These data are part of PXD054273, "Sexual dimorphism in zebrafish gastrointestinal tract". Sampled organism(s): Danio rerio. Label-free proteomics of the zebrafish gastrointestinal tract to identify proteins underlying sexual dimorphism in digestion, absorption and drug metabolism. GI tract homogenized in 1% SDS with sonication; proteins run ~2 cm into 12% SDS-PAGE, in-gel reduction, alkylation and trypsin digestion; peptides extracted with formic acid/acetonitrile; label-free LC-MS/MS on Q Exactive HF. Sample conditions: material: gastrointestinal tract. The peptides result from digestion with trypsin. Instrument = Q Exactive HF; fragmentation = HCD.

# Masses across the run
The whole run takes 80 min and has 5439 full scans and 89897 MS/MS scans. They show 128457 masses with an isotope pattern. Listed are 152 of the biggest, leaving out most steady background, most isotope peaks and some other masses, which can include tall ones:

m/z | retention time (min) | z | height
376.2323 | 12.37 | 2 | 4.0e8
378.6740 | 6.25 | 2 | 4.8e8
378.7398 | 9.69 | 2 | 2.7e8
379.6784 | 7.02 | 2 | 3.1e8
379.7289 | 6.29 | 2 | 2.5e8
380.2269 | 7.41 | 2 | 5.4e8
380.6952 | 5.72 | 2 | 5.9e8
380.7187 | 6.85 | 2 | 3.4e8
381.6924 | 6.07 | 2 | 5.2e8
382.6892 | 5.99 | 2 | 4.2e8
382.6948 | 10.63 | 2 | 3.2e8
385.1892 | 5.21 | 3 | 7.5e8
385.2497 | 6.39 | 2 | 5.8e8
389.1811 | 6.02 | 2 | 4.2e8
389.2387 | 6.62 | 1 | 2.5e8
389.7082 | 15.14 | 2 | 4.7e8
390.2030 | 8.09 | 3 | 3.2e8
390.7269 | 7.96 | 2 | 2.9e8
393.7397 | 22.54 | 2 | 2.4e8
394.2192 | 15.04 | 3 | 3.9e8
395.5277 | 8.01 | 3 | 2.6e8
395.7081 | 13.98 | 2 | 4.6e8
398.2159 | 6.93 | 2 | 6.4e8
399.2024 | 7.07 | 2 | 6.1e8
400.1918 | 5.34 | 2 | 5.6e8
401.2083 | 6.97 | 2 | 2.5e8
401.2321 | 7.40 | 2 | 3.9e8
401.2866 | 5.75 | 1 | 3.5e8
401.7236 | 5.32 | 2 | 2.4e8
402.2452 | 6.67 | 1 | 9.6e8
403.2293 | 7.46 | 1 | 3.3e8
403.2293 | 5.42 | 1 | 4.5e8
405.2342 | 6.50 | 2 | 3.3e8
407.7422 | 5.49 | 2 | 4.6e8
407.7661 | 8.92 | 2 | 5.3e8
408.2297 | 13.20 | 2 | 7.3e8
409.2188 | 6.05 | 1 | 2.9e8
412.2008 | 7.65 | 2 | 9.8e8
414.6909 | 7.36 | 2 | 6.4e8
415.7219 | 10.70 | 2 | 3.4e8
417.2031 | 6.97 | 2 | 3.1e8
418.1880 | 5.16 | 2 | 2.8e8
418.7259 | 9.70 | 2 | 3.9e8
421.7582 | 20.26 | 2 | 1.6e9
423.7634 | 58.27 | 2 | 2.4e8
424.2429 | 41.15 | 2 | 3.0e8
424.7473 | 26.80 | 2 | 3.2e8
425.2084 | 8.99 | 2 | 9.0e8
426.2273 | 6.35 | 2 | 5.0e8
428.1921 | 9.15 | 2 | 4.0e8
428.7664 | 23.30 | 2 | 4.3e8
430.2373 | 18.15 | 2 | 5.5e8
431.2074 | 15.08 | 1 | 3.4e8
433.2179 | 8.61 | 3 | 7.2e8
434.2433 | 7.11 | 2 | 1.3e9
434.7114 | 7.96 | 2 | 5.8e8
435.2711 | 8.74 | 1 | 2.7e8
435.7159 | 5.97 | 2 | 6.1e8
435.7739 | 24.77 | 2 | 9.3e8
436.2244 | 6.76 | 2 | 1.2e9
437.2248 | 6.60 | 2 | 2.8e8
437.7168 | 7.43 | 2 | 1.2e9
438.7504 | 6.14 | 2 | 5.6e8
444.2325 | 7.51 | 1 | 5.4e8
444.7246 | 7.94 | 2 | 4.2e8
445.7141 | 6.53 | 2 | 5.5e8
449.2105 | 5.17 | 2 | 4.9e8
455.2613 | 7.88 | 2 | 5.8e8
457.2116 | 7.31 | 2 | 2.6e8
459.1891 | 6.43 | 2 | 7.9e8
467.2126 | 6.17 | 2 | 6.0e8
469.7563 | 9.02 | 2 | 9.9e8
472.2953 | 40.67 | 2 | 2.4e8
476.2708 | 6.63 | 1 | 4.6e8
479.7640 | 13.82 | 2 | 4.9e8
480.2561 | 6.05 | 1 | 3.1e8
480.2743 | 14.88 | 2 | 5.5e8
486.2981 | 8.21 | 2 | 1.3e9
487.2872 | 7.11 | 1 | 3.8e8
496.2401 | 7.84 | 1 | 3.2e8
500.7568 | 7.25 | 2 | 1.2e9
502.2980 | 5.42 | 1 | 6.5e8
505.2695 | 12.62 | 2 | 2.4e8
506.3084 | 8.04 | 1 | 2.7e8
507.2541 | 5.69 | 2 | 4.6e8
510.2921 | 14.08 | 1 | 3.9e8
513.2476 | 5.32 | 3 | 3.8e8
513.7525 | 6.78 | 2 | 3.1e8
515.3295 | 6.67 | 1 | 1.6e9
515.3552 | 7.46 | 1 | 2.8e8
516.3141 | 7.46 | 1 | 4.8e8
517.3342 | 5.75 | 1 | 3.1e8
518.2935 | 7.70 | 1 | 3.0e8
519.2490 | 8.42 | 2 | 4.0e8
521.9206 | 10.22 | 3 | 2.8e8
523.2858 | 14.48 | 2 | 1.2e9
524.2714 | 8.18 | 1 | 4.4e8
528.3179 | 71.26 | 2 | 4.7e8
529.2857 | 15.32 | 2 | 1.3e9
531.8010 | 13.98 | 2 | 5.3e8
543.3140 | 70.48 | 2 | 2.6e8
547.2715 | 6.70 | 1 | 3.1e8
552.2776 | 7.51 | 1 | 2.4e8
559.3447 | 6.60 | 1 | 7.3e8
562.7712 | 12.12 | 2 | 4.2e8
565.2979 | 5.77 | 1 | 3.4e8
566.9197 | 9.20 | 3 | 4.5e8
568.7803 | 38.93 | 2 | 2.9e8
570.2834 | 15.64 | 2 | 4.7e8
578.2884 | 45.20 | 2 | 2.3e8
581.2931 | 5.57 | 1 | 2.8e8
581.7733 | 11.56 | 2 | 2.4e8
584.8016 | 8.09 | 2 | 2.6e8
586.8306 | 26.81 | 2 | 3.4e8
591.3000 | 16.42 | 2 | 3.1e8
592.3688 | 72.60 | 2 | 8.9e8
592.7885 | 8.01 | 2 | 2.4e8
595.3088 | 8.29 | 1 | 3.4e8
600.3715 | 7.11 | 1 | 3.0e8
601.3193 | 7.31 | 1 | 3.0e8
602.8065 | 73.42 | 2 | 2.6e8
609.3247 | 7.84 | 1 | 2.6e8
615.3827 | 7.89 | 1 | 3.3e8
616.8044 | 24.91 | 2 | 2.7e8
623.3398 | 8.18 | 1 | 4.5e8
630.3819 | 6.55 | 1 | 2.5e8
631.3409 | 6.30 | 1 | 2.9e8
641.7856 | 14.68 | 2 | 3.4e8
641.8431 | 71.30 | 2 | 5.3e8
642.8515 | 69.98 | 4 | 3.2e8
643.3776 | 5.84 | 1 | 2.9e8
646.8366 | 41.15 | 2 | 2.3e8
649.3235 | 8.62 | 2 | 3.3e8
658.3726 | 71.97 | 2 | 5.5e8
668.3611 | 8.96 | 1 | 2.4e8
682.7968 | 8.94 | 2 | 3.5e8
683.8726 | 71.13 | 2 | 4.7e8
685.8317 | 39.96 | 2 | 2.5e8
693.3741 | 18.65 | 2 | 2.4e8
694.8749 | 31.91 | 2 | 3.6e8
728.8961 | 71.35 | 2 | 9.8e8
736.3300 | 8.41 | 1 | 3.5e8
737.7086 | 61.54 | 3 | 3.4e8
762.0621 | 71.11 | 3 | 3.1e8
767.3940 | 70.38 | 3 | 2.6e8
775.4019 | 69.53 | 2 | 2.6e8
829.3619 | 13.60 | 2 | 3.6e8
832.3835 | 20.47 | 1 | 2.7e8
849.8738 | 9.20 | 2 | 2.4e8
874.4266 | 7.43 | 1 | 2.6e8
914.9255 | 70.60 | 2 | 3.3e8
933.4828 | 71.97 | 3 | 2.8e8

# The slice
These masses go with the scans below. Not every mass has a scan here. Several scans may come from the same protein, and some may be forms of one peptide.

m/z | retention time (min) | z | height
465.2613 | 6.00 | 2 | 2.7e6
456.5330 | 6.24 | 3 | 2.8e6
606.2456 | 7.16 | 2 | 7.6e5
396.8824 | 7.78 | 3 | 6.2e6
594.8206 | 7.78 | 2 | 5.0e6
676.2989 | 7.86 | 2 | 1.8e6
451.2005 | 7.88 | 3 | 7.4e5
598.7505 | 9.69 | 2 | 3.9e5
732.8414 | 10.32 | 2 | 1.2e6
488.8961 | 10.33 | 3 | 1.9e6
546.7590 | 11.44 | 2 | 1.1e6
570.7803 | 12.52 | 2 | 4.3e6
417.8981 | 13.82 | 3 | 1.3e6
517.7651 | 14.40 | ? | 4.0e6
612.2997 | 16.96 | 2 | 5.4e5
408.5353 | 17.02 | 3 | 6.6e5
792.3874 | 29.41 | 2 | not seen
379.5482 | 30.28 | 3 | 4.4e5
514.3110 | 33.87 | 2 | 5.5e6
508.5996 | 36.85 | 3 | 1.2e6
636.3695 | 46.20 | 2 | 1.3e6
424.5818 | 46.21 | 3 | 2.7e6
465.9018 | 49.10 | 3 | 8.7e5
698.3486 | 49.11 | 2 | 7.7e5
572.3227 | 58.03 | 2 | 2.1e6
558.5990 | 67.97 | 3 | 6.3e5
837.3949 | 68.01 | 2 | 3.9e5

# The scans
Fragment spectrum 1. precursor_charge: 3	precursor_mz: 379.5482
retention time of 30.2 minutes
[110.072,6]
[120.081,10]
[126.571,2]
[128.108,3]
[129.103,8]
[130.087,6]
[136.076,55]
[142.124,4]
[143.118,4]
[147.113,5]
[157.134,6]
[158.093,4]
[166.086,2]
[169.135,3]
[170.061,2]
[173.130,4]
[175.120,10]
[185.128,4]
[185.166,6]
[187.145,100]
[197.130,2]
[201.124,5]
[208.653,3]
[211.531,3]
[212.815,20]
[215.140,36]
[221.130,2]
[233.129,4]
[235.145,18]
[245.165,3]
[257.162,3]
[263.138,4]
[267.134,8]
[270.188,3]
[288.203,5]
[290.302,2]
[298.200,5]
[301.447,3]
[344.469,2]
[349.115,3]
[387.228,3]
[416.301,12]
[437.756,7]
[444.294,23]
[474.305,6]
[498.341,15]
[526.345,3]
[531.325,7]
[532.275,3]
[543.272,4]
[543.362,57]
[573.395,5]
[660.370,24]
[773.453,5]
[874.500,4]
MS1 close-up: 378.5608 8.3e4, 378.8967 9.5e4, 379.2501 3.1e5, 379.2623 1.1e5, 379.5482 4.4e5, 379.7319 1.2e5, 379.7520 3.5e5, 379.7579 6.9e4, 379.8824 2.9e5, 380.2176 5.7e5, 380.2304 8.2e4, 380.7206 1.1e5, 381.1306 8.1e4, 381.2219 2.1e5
Peak identities: 147.113 (y1+), 416.301 (y3+), 208.653 (y3++), 531.325 (y4+), 660.370 (y5+), 773.453 (y6+), 387.228 (y6++), 874.500 (y7+), 437.756 (y7++), 263.138 (b2+), 129.103 (y1-H2O+), 130.087 (y1-NH3+), 257.162 (y4-H2O++), 235.145 (a2+), 136.076 (immonium Y)
Call: YVTIEDLRK (secure, 99%)
Protein: Keratin 97 (krt97, Q6DHU3) (or a close relative)

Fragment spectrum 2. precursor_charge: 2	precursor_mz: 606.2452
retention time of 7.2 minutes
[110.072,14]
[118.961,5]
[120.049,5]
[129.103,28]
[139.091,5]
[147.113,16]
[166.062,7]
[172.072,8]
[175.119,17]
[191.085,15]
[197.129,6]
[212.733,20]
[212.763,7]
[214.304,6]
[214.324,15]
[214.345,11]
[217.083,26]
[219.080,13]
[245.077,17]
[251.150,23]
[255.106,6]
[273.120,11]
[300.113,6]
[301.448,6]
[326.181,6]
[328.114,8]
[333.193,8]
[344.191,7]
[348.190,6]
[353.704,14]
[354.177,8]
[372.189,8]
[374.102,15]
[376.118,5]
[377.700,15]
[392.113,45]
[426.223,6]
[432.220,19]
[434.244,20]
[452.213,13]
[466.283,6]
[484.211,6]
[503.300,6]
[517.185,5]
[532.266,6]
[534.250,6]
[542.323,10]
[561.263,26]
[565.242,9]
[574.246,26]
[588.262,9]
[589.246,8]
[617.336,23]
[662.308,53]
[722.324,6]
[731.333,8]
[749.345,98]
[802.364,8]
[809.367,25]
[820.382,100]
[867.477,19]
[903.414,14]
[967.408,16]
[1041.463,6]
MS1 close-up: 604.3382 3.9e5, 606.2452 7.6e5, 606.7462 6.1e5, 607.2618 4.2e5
Peak identities: 175.119 (y1+), 432.220 (y3+), 561.263 (y4+), 662.308 (y5+), 749.345 (y6+), 820.382 (y7+), 967.408 (y8+), 484.211 (y8++), 245.077 (b2+), 392.113 (b3+), 731.333 (y6-H2O+), 802.364 (y7-H2O+), 903.414 (y8-CH4SO+), 452.213 (y8-CH4SO++), 328.114 (b3-CH4SO+), 374.102 (b3-H2O+), 217.083 (a2+), 574.246 (precursor-CH4SO++), 191.085 (internal M(+15.99)A-CO), 219.080 (internal M(+15.99)A)
Call: DEM(+15.99)ASTEQER (secure, 99%)
Protein: Sarcoplasmic/endoplasmic reticulum calcium ATPase 2b isoform X1 (atp2a2b, A0ACD6B7I4)

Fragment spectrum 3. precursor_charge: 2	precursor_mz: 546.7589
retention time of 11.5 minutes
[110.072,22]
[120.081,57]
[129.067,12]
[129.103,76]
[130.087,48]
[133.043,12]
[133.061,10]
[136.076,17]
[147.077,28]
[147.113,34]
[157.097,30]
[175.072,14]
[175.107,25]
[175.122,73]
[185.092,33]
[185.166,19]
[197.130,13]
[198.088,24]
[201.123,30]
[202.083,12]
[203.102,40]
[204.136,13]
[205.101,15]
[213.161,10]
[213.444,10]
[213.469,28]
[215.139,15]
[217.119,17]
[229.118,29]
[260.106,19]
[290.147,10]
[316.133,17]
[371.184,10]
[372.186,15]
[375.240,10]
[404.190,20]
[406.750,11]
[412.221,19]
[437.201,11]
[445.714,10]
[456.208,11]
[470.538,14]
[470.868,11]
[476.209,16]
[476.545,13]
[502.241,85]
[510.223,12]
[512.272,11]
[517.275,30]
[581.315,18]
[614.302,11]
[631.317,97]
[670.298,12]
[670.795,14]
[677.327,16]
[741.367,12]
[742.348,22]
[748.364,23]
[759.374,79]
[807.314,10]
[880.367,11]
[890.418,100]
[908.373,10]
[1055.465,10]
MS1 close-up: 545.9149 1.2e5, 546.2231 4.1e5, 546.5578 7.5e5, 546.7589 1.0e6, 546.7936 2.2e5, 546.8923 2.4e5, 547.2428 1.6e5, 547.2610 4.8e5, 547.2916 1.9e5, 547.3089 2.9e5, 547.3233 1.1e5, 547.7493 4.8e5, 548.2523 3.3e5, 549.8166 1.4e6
Peak identities: 175.122 (y1+), 290.147 (y2+), 404.190 (y3+), 517.275 (y4+), 631.317 (y5+), 759.374 (y6+), 890.418 (y7+), 445.714 (y7++), 203.102 (b2+), 741.367 (y6-H2O+), 742.348 (y6-NH3+), 371.184 (y6-H2O++), 437.201 (y7-NH3++), 185.092 (b2-H2O+), 316.133 (b3-H2O+), 175.107 (a2+)
Call: TTMQNLNDR (secure, 99%)
Protein: Keratin 97 (krt97, Q6DHU3) (or a close relative)

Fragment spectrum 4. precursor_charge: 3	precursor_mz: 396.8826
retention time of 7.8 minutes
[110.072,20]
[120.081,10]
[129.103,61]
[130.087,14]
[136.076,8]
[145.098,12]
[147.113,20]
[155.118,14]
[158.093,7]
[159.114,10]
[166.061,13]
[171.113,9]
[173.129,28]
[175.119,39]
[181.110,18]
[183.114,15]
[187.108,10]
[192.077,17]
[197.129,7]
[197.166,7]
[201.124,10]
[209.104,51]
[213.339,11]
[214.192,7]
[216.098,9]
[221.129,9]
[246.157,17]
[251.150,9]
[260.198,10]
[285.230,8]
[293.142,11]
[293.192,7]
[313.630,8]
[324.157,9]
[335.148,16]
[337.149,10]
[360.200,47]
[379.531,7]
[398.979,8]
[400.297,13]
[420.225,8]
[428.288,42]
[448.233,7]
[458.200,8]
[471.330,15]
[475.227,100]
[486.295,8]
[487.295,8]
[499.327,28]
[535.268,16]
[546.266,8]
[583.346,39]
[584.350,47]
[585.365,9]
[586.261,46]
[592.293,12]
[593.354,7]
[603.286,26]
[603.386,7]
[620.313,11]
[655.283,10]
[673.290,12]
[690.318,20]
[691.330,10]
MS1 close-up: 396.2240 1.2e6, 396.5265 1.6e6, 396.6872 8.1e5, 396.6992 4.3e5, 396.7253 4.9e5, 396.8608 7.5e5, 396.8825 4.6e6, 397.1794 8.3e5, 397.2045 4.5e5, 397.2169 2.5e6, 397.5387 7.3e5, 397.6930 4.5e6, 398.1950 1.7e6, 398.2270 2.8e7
Peak identities: 175.119 (y1+), 246.157 (y2+), 360.200 (y3+), 475.227 (y4+), 603.286 (y5+), 690.318 (y6+), 428.288 (b4+), 499.327 (b5+), 158.093 (y1-NH3+), 458.200 (y4-NH3+), 586.261 (y5-NH3+), 293.142 (y5-H2O++), 673.290 (y6-NH3+), 337.149 (y6-NH3++), 214.192 (a2+), 471.330 (a5+)
Call: KISVASQDNAR (secure, 99%)
Protein: Keratin 97 (krt97, Q6DHU3) (or a close relative)

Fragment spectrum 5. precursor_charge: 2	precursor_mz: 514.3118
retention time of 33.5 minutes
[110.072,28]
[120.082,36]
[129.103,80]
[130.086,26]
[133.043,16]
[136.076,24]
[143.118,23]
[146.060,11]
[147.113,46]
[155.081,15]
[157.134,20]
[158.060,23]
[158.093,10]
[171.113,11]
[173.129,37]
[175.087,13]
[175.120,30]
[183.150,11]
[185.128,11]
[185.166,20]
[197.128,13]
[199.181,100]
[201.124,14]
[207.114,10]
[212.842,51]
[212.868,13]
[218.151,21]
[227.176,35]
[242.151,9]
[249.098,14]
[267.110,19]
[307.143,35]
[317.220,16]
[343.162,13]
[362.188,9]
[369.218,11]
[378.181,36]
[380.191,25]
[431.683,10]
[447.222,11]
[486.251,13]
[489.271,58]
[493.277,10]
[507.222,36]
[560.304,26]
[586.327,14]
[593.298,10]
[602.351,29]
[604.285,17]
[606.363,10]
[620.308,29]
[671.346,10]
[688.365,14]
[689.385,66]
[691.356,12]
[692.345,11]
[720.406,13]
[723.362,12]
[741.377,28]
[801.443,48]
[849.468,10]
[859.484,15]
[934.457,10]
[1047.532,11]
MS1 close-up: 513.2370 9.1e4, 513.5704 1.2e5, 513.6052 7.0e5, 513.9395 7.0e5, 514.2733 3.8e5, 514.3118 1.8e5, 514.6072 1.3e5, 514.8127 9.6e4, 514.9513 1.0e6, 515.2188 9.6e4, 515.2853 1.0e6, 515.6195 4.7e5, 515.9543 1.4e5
Peak identities: 147.113 (y1+), 218.151 (y2+), 447.222 (y4+), 560.304 (y5+), 688.365 (y6+), 801.443 (y7+), 227.176 (b2+), 129.103 (y1-H2O+), 130.086 (y1-NH3+), 201.124 (y2-NH3+), 671.346 (y6-NH3+), 199.181 (a2+), 343.162 (internal IDN)
Call: IILQIDNAK (secure, 99%)
Protein: Keratin 97 (krt97, Q6DHU3) (or a close relative)
Further peaks fit a co-eluting peptide: VKEETPGLSIGDVAK/3 at m/z 514.95, with 317.220 (y3+), 602.351 (y6+), 689.385 (y7+), 741.377 (b7+), 859.484 (y9+)

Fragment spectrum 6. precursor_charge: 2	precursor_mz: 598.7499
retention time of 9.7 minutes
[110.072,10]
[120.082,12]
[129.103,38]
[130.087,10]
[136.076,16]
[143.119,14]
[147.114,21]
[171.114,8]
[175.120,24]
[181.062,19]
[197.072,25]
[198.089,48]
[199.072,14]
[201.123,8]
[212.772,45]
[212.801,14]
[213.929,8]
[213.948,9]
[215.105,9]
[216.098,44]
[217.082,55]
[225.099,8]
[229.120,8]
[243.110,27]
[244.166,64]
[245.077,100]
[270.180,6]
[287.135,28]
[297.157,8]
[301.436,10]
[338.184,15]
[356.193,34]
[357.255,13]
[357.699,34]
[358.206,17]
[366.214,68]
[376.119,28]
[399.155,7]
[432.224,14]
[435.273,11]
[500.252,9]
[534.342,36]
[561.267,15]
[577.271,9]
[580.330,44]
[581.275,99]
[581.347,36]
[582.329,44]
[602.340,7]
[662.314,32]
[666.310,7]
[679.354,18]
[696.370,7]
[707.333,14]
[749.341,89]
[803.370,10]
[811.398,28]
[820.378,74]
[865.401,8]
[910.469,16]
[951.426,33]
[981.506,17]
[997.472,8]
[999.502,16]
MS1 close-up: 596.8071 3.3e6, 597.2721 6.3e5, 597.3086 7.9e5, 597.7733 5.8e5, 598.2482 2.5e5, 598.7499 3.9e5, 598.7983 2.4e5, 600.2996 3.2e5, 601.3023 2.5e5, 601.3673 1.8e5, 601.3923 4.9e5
Peak identities: 175.120 (y1+), 432.224 (y3+), 561.267 (y4+), 662.314 (y5+), 749.341 (y6+), 820.378 (y7+), 951.426 (y8+), 245.077 (b2+), 376.119 (b3+), 287.135 (y2-NH3+), 217.082 (a2+)
Call: DEMASTEQER selected as M+1 (secure, 99%)
Protein: Sarcoplasmic/endoplasmic reticulum calcium ATPase 2b isoform X1 (atp2a2b, A0ACD6B7I4)

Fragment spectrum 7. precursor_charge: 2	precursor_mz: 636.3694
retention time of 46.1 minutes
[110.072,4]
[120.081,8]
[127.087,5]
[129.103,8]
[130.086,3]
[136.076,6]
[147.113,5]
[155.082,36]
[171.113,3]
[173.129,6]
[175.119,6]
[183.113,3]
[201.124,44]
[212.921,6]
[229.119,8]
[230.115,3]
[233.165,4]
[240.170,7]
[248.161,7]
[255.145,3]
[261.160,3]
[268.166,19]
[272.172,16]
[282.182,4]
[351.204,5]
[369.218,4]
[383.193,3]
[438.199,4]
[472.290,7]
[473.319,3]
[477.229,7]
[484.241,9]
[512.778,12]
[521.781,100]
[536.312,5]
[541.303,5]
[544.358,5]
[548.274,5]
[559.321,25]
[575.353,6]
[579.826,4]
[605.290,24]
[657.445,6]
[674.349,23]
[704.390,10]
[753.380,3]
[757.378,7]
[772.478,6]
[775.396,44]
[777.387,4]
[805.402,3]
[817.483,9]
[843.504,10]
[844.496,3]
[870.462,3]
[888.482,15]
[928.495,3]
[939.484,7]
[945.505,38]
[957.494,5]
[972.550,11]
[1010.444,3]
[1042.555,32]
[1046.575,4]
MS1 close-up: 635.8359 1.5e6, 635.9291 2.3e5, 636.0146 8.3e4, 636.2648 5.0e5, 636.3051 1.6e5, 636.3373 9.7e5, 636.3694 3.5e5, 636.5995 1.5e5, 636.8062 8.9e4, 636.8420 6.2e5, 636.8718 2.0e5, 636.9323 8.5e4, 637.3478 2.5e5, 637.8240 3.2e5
Peak identities: 147.113 (y1+), 473.319 (y4+), 544.358 (y5+), 657.445 (y6+), 772.478 (y7+), 843.504 (y8+), 972.550 (y9+), 536.312 (y10++), 579.826 (y11++), 201.124 (b2+), 129.103 (y1-H2O+), 130.086 (y1-NH3+), 183.113 (b2-H2O+), 282.182 (b3-H2O+), 173.129 (a2+)
Call: LSVEADIAGLRK (secure, 99%)
Protein: Keratin 97 (krt97, Q6DHU3) (or a close relative)
Further peaks fit a co-eluting peptide: DIPGLTDSTVPR/2 at m/z 635.84, with 175.119 (y1+), 229.119 (b2+), 272.172 (y2+), 383.193 (b4+), 472.290 (y4+), 559.321 (y5+), 674.349 (y6+), 775.396 (y7+), 888.482 (y8+), 945.505 (y9+), 1042.555 (y10+)

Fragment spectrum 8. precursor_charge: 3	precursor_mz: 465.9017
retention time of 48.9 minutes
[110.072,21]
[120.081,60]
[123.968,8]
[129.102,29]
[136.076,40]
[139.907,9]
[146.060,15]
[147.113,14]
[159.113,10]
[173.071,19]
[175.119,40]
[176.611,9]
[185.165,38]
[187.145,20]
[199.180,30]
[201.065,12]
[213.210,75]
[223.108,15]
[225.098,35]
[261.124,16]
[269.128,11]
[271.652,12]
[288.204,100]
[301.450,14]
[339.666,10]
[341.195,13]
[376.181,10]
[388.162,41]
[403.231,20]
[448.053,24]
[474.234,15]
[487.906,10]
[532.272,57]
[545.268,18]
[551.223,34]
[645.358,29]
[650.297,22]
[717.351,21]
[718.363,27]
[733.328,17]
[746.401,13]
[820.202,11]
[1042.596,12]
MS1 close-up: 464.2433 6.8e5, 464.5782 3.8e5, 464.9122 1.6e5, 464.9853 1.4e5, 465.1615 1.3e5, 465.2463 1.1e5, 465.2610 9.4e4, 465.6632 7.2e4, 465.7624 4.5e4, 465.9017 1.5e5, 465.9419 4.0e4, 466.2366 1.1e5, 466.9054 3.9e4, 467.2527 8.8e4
Peak identities: 175.119 (y1+), 288.204 (y2+), 403.231 (y3+), 532.272 (y4+), 645.358 (y5+), 746.401 (y6+), 225.098 (b2+), 388.162 (b3+), 551.223 (b4+), 650.297 (b5+), 733.328 (b6-H2O+), 110.072 (immonium H), 136.076 (immonium Y)
Call: SHYYVTIEDLR (secure, 99%)
Protein: Keratin 97 (krt97, Q6DHU3) (or a close relative)

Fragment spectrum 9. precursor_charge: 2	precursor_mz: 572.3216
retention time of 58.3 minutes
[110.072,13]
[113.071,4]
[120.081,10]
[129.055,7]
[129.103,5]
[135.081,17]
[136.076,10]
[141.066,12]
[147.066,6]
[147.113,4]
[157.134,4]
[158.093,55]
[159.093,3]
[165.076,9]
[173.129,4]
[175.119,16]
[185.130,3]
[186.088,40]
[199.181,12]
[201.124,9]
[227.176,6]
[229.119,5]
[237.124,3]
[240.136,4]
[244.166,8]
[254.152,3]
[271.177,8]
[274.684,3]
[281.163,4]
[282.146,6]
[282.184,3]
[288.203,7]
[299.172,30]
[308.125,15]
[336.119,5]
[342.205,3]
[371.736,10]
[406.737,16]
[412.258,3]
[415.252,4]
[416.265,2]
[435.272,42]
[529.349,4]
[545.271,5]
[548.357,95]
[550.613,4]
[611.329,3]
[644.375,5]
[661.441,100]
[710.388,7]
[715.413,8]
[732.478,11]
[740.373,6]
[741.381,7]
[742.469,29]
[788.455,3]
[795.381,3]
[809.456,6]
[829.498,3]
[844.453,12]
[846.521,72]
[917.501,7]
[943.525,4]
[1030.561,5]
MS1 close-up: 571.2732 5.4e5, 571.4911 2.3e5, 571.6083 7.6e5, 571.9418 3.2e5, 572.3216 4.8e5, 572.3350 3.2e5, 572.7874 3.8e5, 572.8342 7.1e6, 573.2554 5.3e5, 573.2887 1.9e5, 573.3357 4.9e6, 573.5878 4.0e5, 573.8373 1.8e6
Against scan 7, the neutral mass is about 128.10 Da lighter. The peaks in common include that scan's b2+. Shifted by that mass: that scan's y5+ to 416.265 (y4+ here), y6+ to 529.349 (y5+ here), y7+ to 644.375 (y6+ here), y8+ to 715.413 (y7+ here), y9+ to 844.453 (y8+ here).
Peak identities: 175.119 (y1+), 288.203 (y2+), 416.265 (y4+), 529.349 (y5+), 644.375 (y6+), 715.413 (y7+), 844.453 (y8+), 943.525 (y9+), 1030.561 (y10+), 201.124 (b2+), 158.093 (y1-NH3+), 271.177 (y2-NH3+), 282.184 (b3-H2O+), 173.129 (a2+)
Call: LSVEADIAGLR (secure, 99%)
Protein: Keratin 97 (krt97, Q6DHU3) (or a close relative)

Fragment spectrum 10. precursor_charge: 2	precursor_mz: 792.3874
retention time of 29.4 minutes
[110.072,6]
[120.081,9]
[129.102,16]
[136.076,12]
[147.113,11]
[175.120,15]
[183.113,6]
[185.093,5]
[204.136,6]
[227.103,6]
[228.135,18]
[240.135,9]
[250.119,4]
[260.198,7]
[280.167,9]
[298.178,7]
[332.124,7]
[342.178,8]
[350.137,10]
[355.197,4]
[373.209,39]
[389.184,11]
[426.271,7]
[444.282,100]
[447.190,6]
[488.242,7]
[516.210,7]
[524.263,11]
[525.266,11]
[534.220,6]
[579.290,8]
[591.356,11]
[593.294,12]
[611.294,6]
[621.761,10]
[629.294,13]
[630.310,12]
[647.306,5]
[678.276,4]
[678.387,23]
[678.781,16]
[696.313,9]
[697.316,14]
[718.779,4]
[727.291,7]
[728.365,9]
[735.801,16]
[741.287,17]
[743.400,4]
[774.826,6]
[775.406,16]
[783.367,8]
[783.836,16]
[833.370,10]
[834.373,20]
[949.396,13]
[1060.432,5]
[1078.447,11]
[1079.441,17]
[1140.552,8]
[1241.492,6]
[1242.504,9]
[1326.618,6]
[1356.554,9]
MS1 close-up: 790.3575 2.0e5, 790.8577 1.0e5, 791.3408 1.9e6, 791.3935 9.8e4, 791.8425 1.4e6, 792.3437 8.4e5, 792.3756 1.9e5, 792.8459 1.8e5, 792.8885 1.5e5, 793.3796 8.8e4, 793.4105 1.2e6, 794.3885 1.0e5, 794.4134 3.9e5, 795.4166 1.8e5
Peak identities: 147.113 (y1+), 204.136 (y2+), 630.310 (y6+), 743.400 (y7+), 1140.552 (y11+), 1326.618 (y12+), 129.102 (y1-H2O+), 240.135 (b2-H2O+)
Call: EKWGPNELPAEEGK (probable, 90%)
Protein: Sarcoplasmic/endoplasmic reticulum calcium ATPase 2b isoform X1 (atp2a2b, A0ACD6B7I4)

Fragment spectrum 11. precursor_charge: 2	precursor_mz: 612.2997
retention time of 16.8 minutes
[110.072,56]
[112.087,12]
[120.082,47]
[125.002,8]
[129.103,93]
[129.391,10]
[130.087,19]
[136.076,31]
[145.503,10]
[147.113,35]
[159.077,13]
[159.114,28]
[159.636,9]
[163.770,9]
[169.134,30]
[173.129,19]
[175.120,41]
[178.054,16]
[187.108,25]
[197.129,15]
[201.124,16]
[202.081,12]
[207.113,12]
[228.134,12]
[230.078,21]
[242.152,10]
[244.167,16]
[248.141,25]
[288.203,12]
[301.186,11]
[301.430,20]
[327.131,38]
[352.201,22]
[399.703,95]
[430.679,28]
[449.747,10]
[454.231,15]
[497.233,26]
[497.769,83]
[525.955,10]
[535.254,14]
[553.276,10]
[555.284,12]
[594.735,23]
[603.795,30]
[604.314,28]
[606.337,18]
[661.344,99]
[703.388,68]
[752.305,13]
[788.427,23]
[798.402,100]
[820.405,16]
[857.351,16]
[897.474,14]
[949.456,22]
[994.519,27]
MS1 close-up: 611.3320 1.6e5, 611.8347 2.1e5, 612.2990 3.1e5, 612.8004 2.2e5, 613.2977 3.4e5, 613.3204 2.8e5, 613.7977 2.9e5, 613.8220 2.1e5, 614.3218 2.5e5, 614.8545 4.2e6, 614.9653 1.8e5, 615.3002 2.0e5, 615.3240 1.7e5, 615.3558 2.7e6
Peak identities: 175.120 (y1+), 604.314 (y5+), 661.344 (y6+), 798.402 (y7+), 399.703 (y7++), 897.474 (y8+), 994.519 (y9+), 497.769 (y9++), 555.284 (y10++), 230.078 (b2+), 327.131 (b3+), 202.081 (a2+), 603.795 (precursor-NH3++), 169.134 (internal PV-CO), 197.129 (internal PV), 110.072 (immonium H), 112.087 (immonium R-NH3)
Call: NDPVHGGSWVR (secure, 99%)
Protein: Sarcoplasmic/endoplasmic reticulum calcium ATPase 2b isoform X1 (atp2a2b, A0ACD6B7I4)

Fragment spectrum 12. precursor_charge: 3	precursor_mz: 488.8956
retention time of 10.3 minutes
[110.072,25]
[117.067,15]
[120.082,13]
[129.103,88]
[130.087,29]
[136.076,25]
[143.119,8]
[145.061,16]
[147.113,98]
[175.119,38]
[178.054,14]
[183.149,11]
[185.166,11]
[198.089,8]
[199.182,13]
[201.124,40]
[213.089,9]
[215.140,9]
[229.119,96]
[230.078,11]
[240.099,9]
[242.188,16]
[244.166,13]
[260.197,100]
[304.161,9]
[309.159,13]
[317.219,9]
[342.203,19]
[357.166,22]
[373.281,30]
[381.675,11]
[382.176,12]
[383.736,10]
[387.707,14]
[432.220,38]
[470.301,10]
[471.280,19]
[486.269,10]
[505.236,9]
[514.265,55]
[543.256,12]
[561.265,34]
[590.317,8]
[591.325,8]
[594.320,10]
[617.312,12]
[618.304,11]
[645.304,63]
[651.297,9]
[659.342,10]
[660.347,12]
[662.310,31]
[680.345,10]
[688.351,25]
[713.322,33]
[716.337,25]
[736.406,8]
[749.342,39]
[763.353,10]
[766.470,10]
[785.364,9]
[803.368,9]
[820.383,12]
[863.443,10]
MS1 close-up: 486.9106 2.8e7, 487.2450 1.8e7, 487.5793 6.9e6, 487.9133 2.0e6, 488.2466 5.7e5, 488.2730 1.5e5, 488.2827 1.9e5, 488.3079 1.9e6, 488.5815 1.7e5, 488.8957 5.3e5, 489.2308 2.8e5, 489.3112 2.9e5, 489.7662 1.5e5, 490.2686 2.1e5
Against scan 2, this peptide measures about 253.19 Da heavier. Shared peaks include that scan's y1+, y3+, y4+, y5+, y6+ and y7+. Moved by the same mass: that scan's b3+ to 645.304 (b5+ here).
Peak identities: 175.119 (y1+), 304.161 (y2+), 432.220 (y3+), 561.265 (y4+), 662.310 (y5+), 749.342 (y6+), 820.383 (y7+), 514.265 (b4+), 645.304 (b5+), 716.337 (b6+), 803.368 (b7+), 543.256 (y4-H2O+), 785.364 (b7-H2O+), 486.269 (a4+), 617.312 (a5+)
Call: IRDEMASTEQER (secure, 99%)
Protein: Sarcoplasmic/endoplasmic reticulum calcium ATPase 2b isoform X1 (atp2a2b, A0ACD6B7I4)

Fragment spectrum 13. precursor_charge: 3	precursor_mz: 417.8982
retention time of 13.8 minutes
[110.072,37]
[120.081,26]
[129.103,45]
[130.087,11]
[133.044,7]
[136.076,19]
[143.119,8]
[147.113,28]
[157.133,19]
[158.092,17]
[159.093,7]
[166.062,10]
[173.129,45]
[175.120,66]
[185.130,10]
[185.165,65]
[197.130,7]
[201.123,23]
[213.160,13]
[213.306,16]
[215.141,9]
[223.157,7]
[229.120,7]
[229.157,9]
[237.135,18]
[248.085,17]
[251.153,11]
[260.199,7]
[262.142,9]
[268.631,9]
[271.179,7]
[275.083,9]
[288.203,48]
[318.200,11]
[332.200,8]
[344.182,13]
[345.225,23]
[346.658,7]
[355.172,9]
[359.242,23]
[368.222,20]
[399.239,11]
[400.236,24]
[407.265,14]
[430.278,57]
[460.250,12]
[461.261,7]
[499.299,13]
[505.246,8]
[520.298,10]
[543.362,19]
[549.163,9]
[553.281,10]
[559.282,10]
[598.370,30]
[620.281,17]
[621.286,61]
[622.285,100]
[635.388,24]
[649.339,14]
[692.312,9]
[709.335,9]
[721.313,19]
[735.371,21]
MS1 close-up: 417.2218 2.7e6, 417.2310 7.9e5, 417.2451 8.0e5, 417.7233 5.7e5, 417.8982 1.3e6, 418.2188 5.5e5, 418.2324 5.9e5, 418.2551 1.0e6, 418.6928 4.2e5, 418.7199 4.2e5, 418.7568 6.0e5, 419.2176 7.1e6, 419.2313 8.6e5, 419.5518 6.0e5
Peak identities: 175.120 (y1+), 288.203 (y2+), 359.242 (y3+), 430.278 (y4+), 543.362 (y5+), 709.335 (b6+), 355.172 (b6++), 158.092 (y1-NH3+), 271.179 (y2-NH3+), 692.312 (b6-NH3+), 346.658 (b6-NH3++), 110.072 (immonium H)
Call: KNHAEELAALR (secure, 99%)
Protein: Keratin 97 (krt97, Q6DHU3) (or a close relative)

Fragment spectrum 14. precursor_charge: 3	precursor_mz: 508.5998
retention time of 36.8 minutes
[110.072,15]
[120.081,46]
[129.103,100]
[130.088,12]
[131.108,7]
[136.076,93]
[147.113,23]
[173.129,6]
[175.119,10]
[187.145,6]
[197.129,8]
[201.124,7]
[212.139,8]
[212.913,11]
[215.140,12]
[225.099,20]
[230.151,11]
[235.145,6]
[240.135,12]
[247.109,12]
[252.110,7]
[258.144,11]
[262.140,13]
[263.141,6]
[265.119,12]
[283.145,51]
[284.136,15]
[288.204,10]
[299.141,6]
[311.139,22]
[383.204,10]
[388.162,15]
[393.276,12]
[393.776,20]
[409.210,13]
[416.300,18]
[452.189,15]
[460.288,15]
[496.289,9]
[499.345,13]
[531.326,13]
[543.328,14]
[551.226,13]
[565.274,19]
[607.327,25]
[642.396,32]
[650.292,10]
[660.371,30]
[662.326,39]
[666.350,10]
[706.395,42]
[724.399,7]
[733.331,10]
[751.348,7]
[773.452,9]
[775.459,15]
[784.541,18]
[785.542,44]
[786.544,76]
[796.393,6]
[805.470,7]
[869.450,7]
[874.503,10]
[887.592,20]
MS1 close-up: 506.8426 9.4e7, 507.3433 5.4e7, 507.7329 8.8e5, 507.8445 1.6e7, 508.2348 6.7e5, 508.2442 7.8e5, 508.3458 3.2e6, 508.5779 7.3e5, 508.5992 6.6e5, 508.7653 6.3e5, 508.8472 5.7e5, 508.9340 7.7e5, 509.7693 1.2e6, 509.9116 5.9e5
Relative to scan 8, this peptide measures about 128.09 Da heavier. Recurring here: scan 8's b2+, b3+, b4+ and b5+. Moved by the same mass: scan 8's y2+ to 416.300 (y3+ here), y3+ to 531.326 (y4+ here), y4+ to 660.371 (y5+ here), y5+ to 773.452 (y6+ here), y6+ to 874.503 (y7+ here).
Peak identities: 147.113 (y1+), 416.300 (y3+), 531.326 (y4+), 660.371 (y5+), 773.452 (y6+), 874.503 (y7+), 225.099 (b2+), 388.162 (b3+), 551.226 (b4+), 650.292 (b5+), 751.348 (b6+), 129.103 (y1-H2O+), 130.088 (y1-NH3+), 733.331 (b6-H2O+), 110.072 (immonium H), 136.076 (immonium Y)
Call: SHYYVTIEDLRK (secure, 99%)
Protein: Keratin 97 (krt97, Q6DHU3) (or a close relative)

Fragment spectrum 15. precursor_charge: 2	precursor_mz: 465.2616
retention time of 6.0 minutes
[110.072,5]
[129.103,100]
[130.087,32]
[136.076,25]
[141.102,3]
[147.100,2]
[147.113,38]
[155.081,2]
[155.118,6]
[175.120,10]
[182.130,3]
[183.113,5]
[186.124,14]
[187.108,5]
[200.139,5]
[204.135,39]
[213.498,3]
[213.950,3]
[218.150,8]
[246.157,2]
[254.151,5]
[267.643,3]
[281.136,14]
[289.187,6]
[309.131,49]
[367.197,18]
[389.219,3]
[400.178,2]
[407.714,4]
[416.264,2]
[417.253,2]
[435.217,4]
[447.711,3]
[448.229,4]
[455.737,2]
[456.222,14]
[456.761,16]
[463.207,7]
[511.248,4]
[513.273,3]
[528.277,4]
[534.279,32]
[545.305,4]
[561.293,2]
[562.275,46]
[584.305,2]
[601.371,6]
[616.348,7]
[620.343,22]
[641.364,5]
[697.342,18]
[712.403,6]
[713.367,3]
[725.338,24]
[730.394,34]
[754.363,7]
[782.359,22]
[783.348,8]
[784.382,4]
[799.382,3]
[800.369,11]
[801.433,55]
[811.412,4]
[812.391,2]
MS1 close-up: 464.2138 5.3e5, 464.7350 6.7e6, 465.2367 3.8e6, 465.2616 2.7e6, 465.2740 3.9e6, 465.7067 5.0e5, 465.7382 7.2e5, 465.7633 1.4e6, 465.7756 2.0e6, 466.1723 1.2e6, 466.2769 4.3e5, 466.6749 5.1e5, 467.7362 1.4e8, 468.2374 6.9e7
Peak identities: 175.120 (y1+), 417.253 (y3+), 545.305 (y4+), 616.348 (y5+), 730.394 (y6+), 801.433 (y7+), 200.139 (b2+), 513.273 (b5+), 528.277 (y4-NH3+), 713.367 (y6-NH3+), 784.382 (y7-NH3+), 182.130 (b2-H2O+), 183.113 (b2-NH3+)
Call: KANAQLER (secure, 99%)
Protein: a variant or close relative of Keratin 97 (krt97, Q6DHU3)

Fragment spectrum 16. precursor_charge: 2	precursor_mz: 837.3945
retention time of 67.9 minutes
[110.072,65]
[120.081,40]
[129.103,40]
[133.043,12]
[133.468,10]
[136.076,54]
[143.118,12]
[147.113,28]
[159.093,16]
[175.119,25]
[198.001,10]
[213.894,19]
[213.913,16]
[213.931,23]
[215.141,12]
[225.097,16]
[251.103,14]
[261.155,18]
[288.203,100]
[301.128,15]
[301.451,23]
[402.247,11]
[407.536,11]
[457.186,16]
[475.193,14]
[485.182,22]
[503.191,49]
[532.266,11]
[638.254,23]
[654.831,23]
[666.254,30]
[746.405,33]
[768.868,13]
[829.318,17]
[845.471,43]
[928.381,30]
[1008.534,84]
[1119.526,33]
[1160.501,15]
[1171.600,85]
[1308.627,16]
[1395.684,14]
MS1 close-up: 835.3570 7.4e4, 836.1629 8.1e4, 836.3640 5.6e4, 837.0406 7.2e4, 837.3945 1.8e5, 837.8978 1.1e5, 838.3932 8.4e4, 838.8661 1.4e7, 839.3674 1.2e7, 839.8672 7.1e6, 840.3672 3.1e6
Against scan 8, the neutral mass is about 278.09 Da heavier. Recurring here: scan 8's y1+, y2+, y4+ and y6+. Moved by the same mass: scan 8's b2+ to 503.191 (b4+ here), b3+ to 666.254 (b5+ here), b4+ to 829.318 (b6+ here), b5+ to 928.381 (b7+ here).
Peak identities: 175.119 (y1+), 288.203 (y2+), 532.266 (y4+), 746.405 (y6+), 845.471 (y7+), 1008.534 (y8+), 1171.600 (y9+), 654.831 (y10++), 1395.684 (y11+), 503.191 (b4+), 666.254 (b5+), 829.318 (b6+), 928.381 (b7+), 485.182 (b4-H2O+), 251.103 (a2+), 475.193 (a4+), 638.254 (a5+), 215.141 (internal TI), 225.097 (internal SH), 301.128 (internal HY), 110.072 (immonium H), 136.076 (immonium Y)
Call: DYSHYYVTIEDLR (secure, 99%)
Protein: Keratin 97 (krt97, Q6DHU3) (or a close relative)

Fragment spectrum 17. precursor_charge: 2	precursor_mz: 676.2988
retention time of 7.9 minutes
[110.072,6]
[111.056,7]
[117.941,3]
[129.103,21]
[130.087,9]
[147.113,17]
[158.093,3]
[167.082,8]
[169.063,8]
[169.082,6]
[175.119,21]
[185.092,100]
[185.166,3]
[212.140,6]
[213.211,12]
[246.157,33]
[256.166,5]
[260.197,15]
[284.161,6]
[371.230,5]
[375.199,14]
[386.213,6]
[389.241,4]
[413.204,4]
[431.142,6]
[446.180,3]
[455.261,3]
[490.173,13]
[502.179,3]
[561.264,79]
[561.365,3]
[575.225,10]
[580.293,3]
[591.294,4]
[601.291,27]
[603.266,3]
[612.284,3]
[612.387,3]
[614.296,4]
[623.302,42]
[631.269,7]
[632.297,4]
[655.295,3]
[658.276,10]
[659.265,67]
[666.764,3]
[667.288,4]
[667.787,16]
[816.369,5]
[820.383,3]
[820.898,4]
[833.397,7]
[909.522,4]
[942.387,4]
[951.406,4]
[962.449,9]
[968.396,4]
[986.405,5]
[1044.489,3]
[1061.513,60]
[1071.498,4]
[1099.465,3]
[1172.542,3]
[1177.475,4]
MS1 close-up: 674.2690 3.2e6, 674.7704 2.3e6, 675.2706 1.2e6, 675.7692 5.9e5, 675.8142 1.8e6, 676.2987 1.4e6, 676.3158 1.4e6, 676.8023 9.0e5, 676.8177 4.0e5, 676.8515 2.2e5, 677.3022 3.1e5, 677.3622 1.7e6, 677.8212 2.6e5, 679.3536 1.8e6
Against scan 12, the neutral mass is about 113.08 Da lighter. Recurring here: scan 12's y1+, y4+ and y7+. Shifted by that mass: that scan's b6+ to 603.266 (b5+ here).
Peak identities: 175.119 (y1+), 561.264 (y4+), 820.383 (y7+), 951.406 (y8+), 603.266 (b5+), 1177.475 (b10+), 158.093 (y1-NH3+), 667.288 (precursor-H2O++), 667.787 (precursor-NH3++)
Call: RDEMASTEQER (probable, 95%)
Protein: Sarcoplasmic/endoplasmic reticulum calcium ATPase 2b isoform X1 (atp2a2b, A0ACD6B7I4)

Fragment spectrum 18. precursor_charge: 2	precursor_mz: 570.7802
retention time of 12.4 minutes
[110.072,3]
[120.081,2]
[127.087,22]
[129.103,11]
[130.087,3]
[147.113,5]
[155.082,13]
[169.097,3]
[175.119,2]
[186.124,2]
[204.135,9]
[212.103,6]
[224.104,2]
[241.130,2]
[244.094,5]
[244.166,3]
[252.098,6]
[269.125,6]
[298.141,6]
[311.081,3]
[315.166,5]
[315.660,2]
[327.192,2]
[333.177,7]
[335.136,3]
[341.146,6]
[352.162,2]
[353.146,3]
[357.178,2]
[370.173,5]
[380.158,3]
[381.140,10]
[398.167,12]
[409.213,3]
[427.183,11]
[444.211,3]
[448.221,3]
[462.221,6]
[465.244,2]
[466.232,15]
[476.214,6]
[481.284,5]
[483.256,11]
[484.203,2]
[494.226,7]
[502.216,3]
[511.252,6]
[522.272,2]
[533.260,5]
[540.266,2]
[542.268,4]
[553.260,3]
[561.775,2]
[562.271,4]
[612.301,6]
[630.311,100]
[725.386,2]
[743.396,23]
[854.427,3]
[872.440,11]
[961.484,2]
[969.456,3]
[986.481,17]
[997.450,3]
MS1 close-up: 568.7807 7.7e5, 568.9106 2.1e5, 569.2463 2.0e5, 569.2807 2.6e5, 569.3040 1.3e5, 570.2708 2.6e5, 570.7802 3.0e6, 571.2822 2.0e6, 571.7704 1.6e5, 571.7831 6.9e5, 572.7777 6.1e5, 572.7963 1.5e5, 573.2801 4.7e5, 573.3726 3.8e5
Against scan 10, this peptide measures about 443.21 Da lighter. Shared peaks include scan 10's y1+, y2+, y6+ and y7+.
Peak identities: 147.113 (y1+), 204.135 (y2+), 333.177 (y3+), 462.221 (y4+), 533.260 (y5+), 630.311 (y6+), 315.660 (y6++), 743.396 (y7+), 872.440 (y8+), 986.481 (y9+), 542.268 (y10++), 155.082 (b2+), 269.125 (b3+), 398.167 (b4+), 511.252 (b5+), 129.103 (y1-H2O+), 130.087 (y1-NH3+), 186.124 (y2-H2O+), 315.166 (y3-H2O+), 444.211 (y4-H2O+), 612.301 (y6-H2O+), 725.386 (y7-H2O+), 854.427 (y8-H2O+), 969.456 (y9-NH3+), 252.098 (b3-NH3+), 380.158 (b4-H2O+), 381.140 (b4-NH3+), 494.226 (b5-NH3+), 127.087 (a2+), 241.130 (a3+), 370.173 (a4+), 483.256 (a5+), 561.775 (precursor-H2O++), 562.271 (precursor-NH3++), 169.097 (internal PA), 212.103 (internal PN), 244.094 (internal NE), 298.141 (internal PAE), 341.146 (internal PNE), 357.178 (internal NEL), 427.183 (internal PAEE), 484.203 (internal PAEEG)
Call: GPNELPAEEGK (secure, 99%)
Protein: Sarcoplasmic/endoplasmic reticulum calcium ATPase 2b isoform X1 (atp2a2b, A0ACD6B7I4)

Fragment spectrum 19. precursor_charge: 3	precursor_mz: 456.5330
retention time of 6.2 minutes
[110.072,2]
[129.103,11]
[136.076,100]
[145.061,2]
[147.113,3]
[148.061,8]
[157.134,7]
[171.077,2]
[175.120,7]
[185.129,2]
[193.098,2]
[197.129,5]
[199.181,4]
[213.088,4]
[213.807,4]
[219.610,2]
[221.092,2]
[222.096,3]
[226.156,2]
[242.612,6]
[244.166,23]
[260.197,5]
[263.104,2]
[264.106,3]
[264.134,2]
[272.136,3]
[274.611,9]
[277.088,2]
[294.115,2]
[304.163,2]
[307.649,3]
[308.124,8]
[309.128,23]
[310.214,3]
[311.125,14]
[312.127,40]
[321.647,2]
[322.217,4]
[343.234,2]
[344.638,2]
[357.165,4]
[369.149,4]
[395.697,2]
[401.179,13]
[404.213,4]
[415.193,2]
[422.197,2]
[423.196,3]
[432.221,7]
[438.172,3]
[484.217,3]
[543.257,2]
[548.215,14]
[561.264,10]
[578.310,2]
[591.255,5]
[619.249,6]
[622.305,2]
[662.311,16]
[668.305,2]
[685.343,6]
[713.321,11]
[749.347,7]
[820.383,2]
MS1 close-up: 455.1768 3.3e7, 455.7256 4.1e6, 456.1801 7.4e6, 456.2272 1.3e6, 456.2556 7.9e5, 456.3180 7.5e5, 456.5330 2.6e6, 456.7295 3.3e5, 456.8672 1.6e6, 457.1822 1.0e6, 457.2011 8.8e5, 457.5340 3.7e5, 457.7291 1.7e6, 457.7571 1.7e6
Relative to scan 17, the neutral mass is about 15.99 Da heavier. The peaks in common include scan 17's y1+, y4+ and y7+. Moved by the same mass: that scan's b5+ to 619.249.
Peak identities: 175.120 (y1+), 304.163 (y2+), 432.221 (y3+), 561.264 (y4+), 662.311 (y5+), 749.347 (y6+), 820.383 (y7+), 484.217 (y8++), 272.136 (b2+), 401.179 (b3+), 548.215 (b4+), 274.611 (b4++), 619.249 (b5+), 415.193 (y3-NH3+), 543.257 (y4-H2O+), 344.638 (b6-H2O++), 591.255 (a5+)
Call: RDEM(+15.99)ASTEQER (secure, 99%)
Protein: Sarcoplasmic/endoplasmic reticulum calcium ATPase 2b isoform X1 (atp2a2b, A0ACD6B7I4)

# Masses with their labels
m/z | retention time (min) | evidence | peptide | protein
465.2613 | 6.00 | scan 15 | KANAQLER | a variant or close relative of krt97
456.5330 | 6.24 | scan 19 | RDEM(+15.99)ASTEQER | atp2a2b
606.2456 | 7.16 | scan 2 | DEM(+15.99)ASTEQER | atp2a2b
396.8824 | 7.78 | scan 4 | KISVASQDNAR | krt97 (or a close relative)
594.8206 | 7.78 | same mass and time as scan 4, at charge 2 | KISVASQDNAR | krt97 (or a close relative)
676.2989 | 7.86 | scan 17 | RDEMASTEQER | atp2a2b
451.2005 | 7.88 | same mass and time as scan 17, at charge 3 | RDEMASTEQER | atp2a2b
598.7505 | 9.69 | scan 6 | DEMASTEQER selected as M+1 | atp2a2b
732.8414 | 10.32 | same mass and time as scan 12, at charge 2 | IRDEMASTEQER | atp2a2b
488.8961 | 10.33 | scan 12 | IRDEMASTEQER | atp2a2b
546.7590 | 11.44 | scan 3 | TTMQNLNDR | krt97 (or a close relative)
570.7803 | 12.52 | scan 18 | GPNELPAEEGK | atp2a2b
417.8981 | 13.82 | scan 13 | KNHAEELAALR | krt97 (or a close relative)
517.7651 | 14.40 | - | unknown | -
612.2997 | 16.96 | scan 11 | NDPVHGGSWVR | atp2a2b
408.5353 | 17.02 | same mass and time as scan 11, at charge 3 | NDPVHGGSWVR | atp2a2b
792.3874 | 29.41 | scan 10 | EKWGPNELPAEEGK | atp2a2b
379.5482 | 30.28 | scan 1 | YVTIEDLRK | krt97 (or a close relative)
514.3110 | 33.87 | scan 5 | IILQIDNAK | krt97 (or a close relative)
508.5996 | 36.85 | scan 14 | SHYYVTIEDLRK | krt97 (or a close relative)
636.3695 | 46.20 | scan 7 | LSVEADIAGLRK | krt97 (or a close relative)
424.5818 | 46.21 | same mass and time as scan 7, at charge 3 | LSVEADIAGLRK | krt97 (or a close relative)
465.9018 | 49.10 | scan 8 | SHYYVTIEDLR | krt97 (or a close relative)
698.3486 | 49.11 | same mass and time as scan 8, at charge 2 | SHYYVTIEDLR | krt97 (or a close relative)
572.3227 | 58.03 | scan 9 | LSVEADIAGLR | krt97 (or a close relative)
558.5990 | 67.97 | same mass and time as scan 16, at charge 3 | DYSHYYVTIEDLR | krt97 (or a close relative)
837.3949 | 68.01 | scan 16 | DYSHYYVTIEDLR | krt97 (or a close relative)

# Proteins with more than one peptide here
- Scans 1, 3, 4, 5, 7, 8, 9, 13, 14, 15 and 16: 11 peptides of Keratin 97 (krt97, Q6DHU3) or of its close relatives.
- Scans 2, 6, 10, 11, 12, 17, 18 and 19: 6 peptides of Sarcoplasmic/endoplasmic reticulum calcium ATPase 2b isoform X1 (atp2a2b, A0ACD6B7I4). These scans cover residues 34-47, 235-246 and 280-290 of its 1041 residues.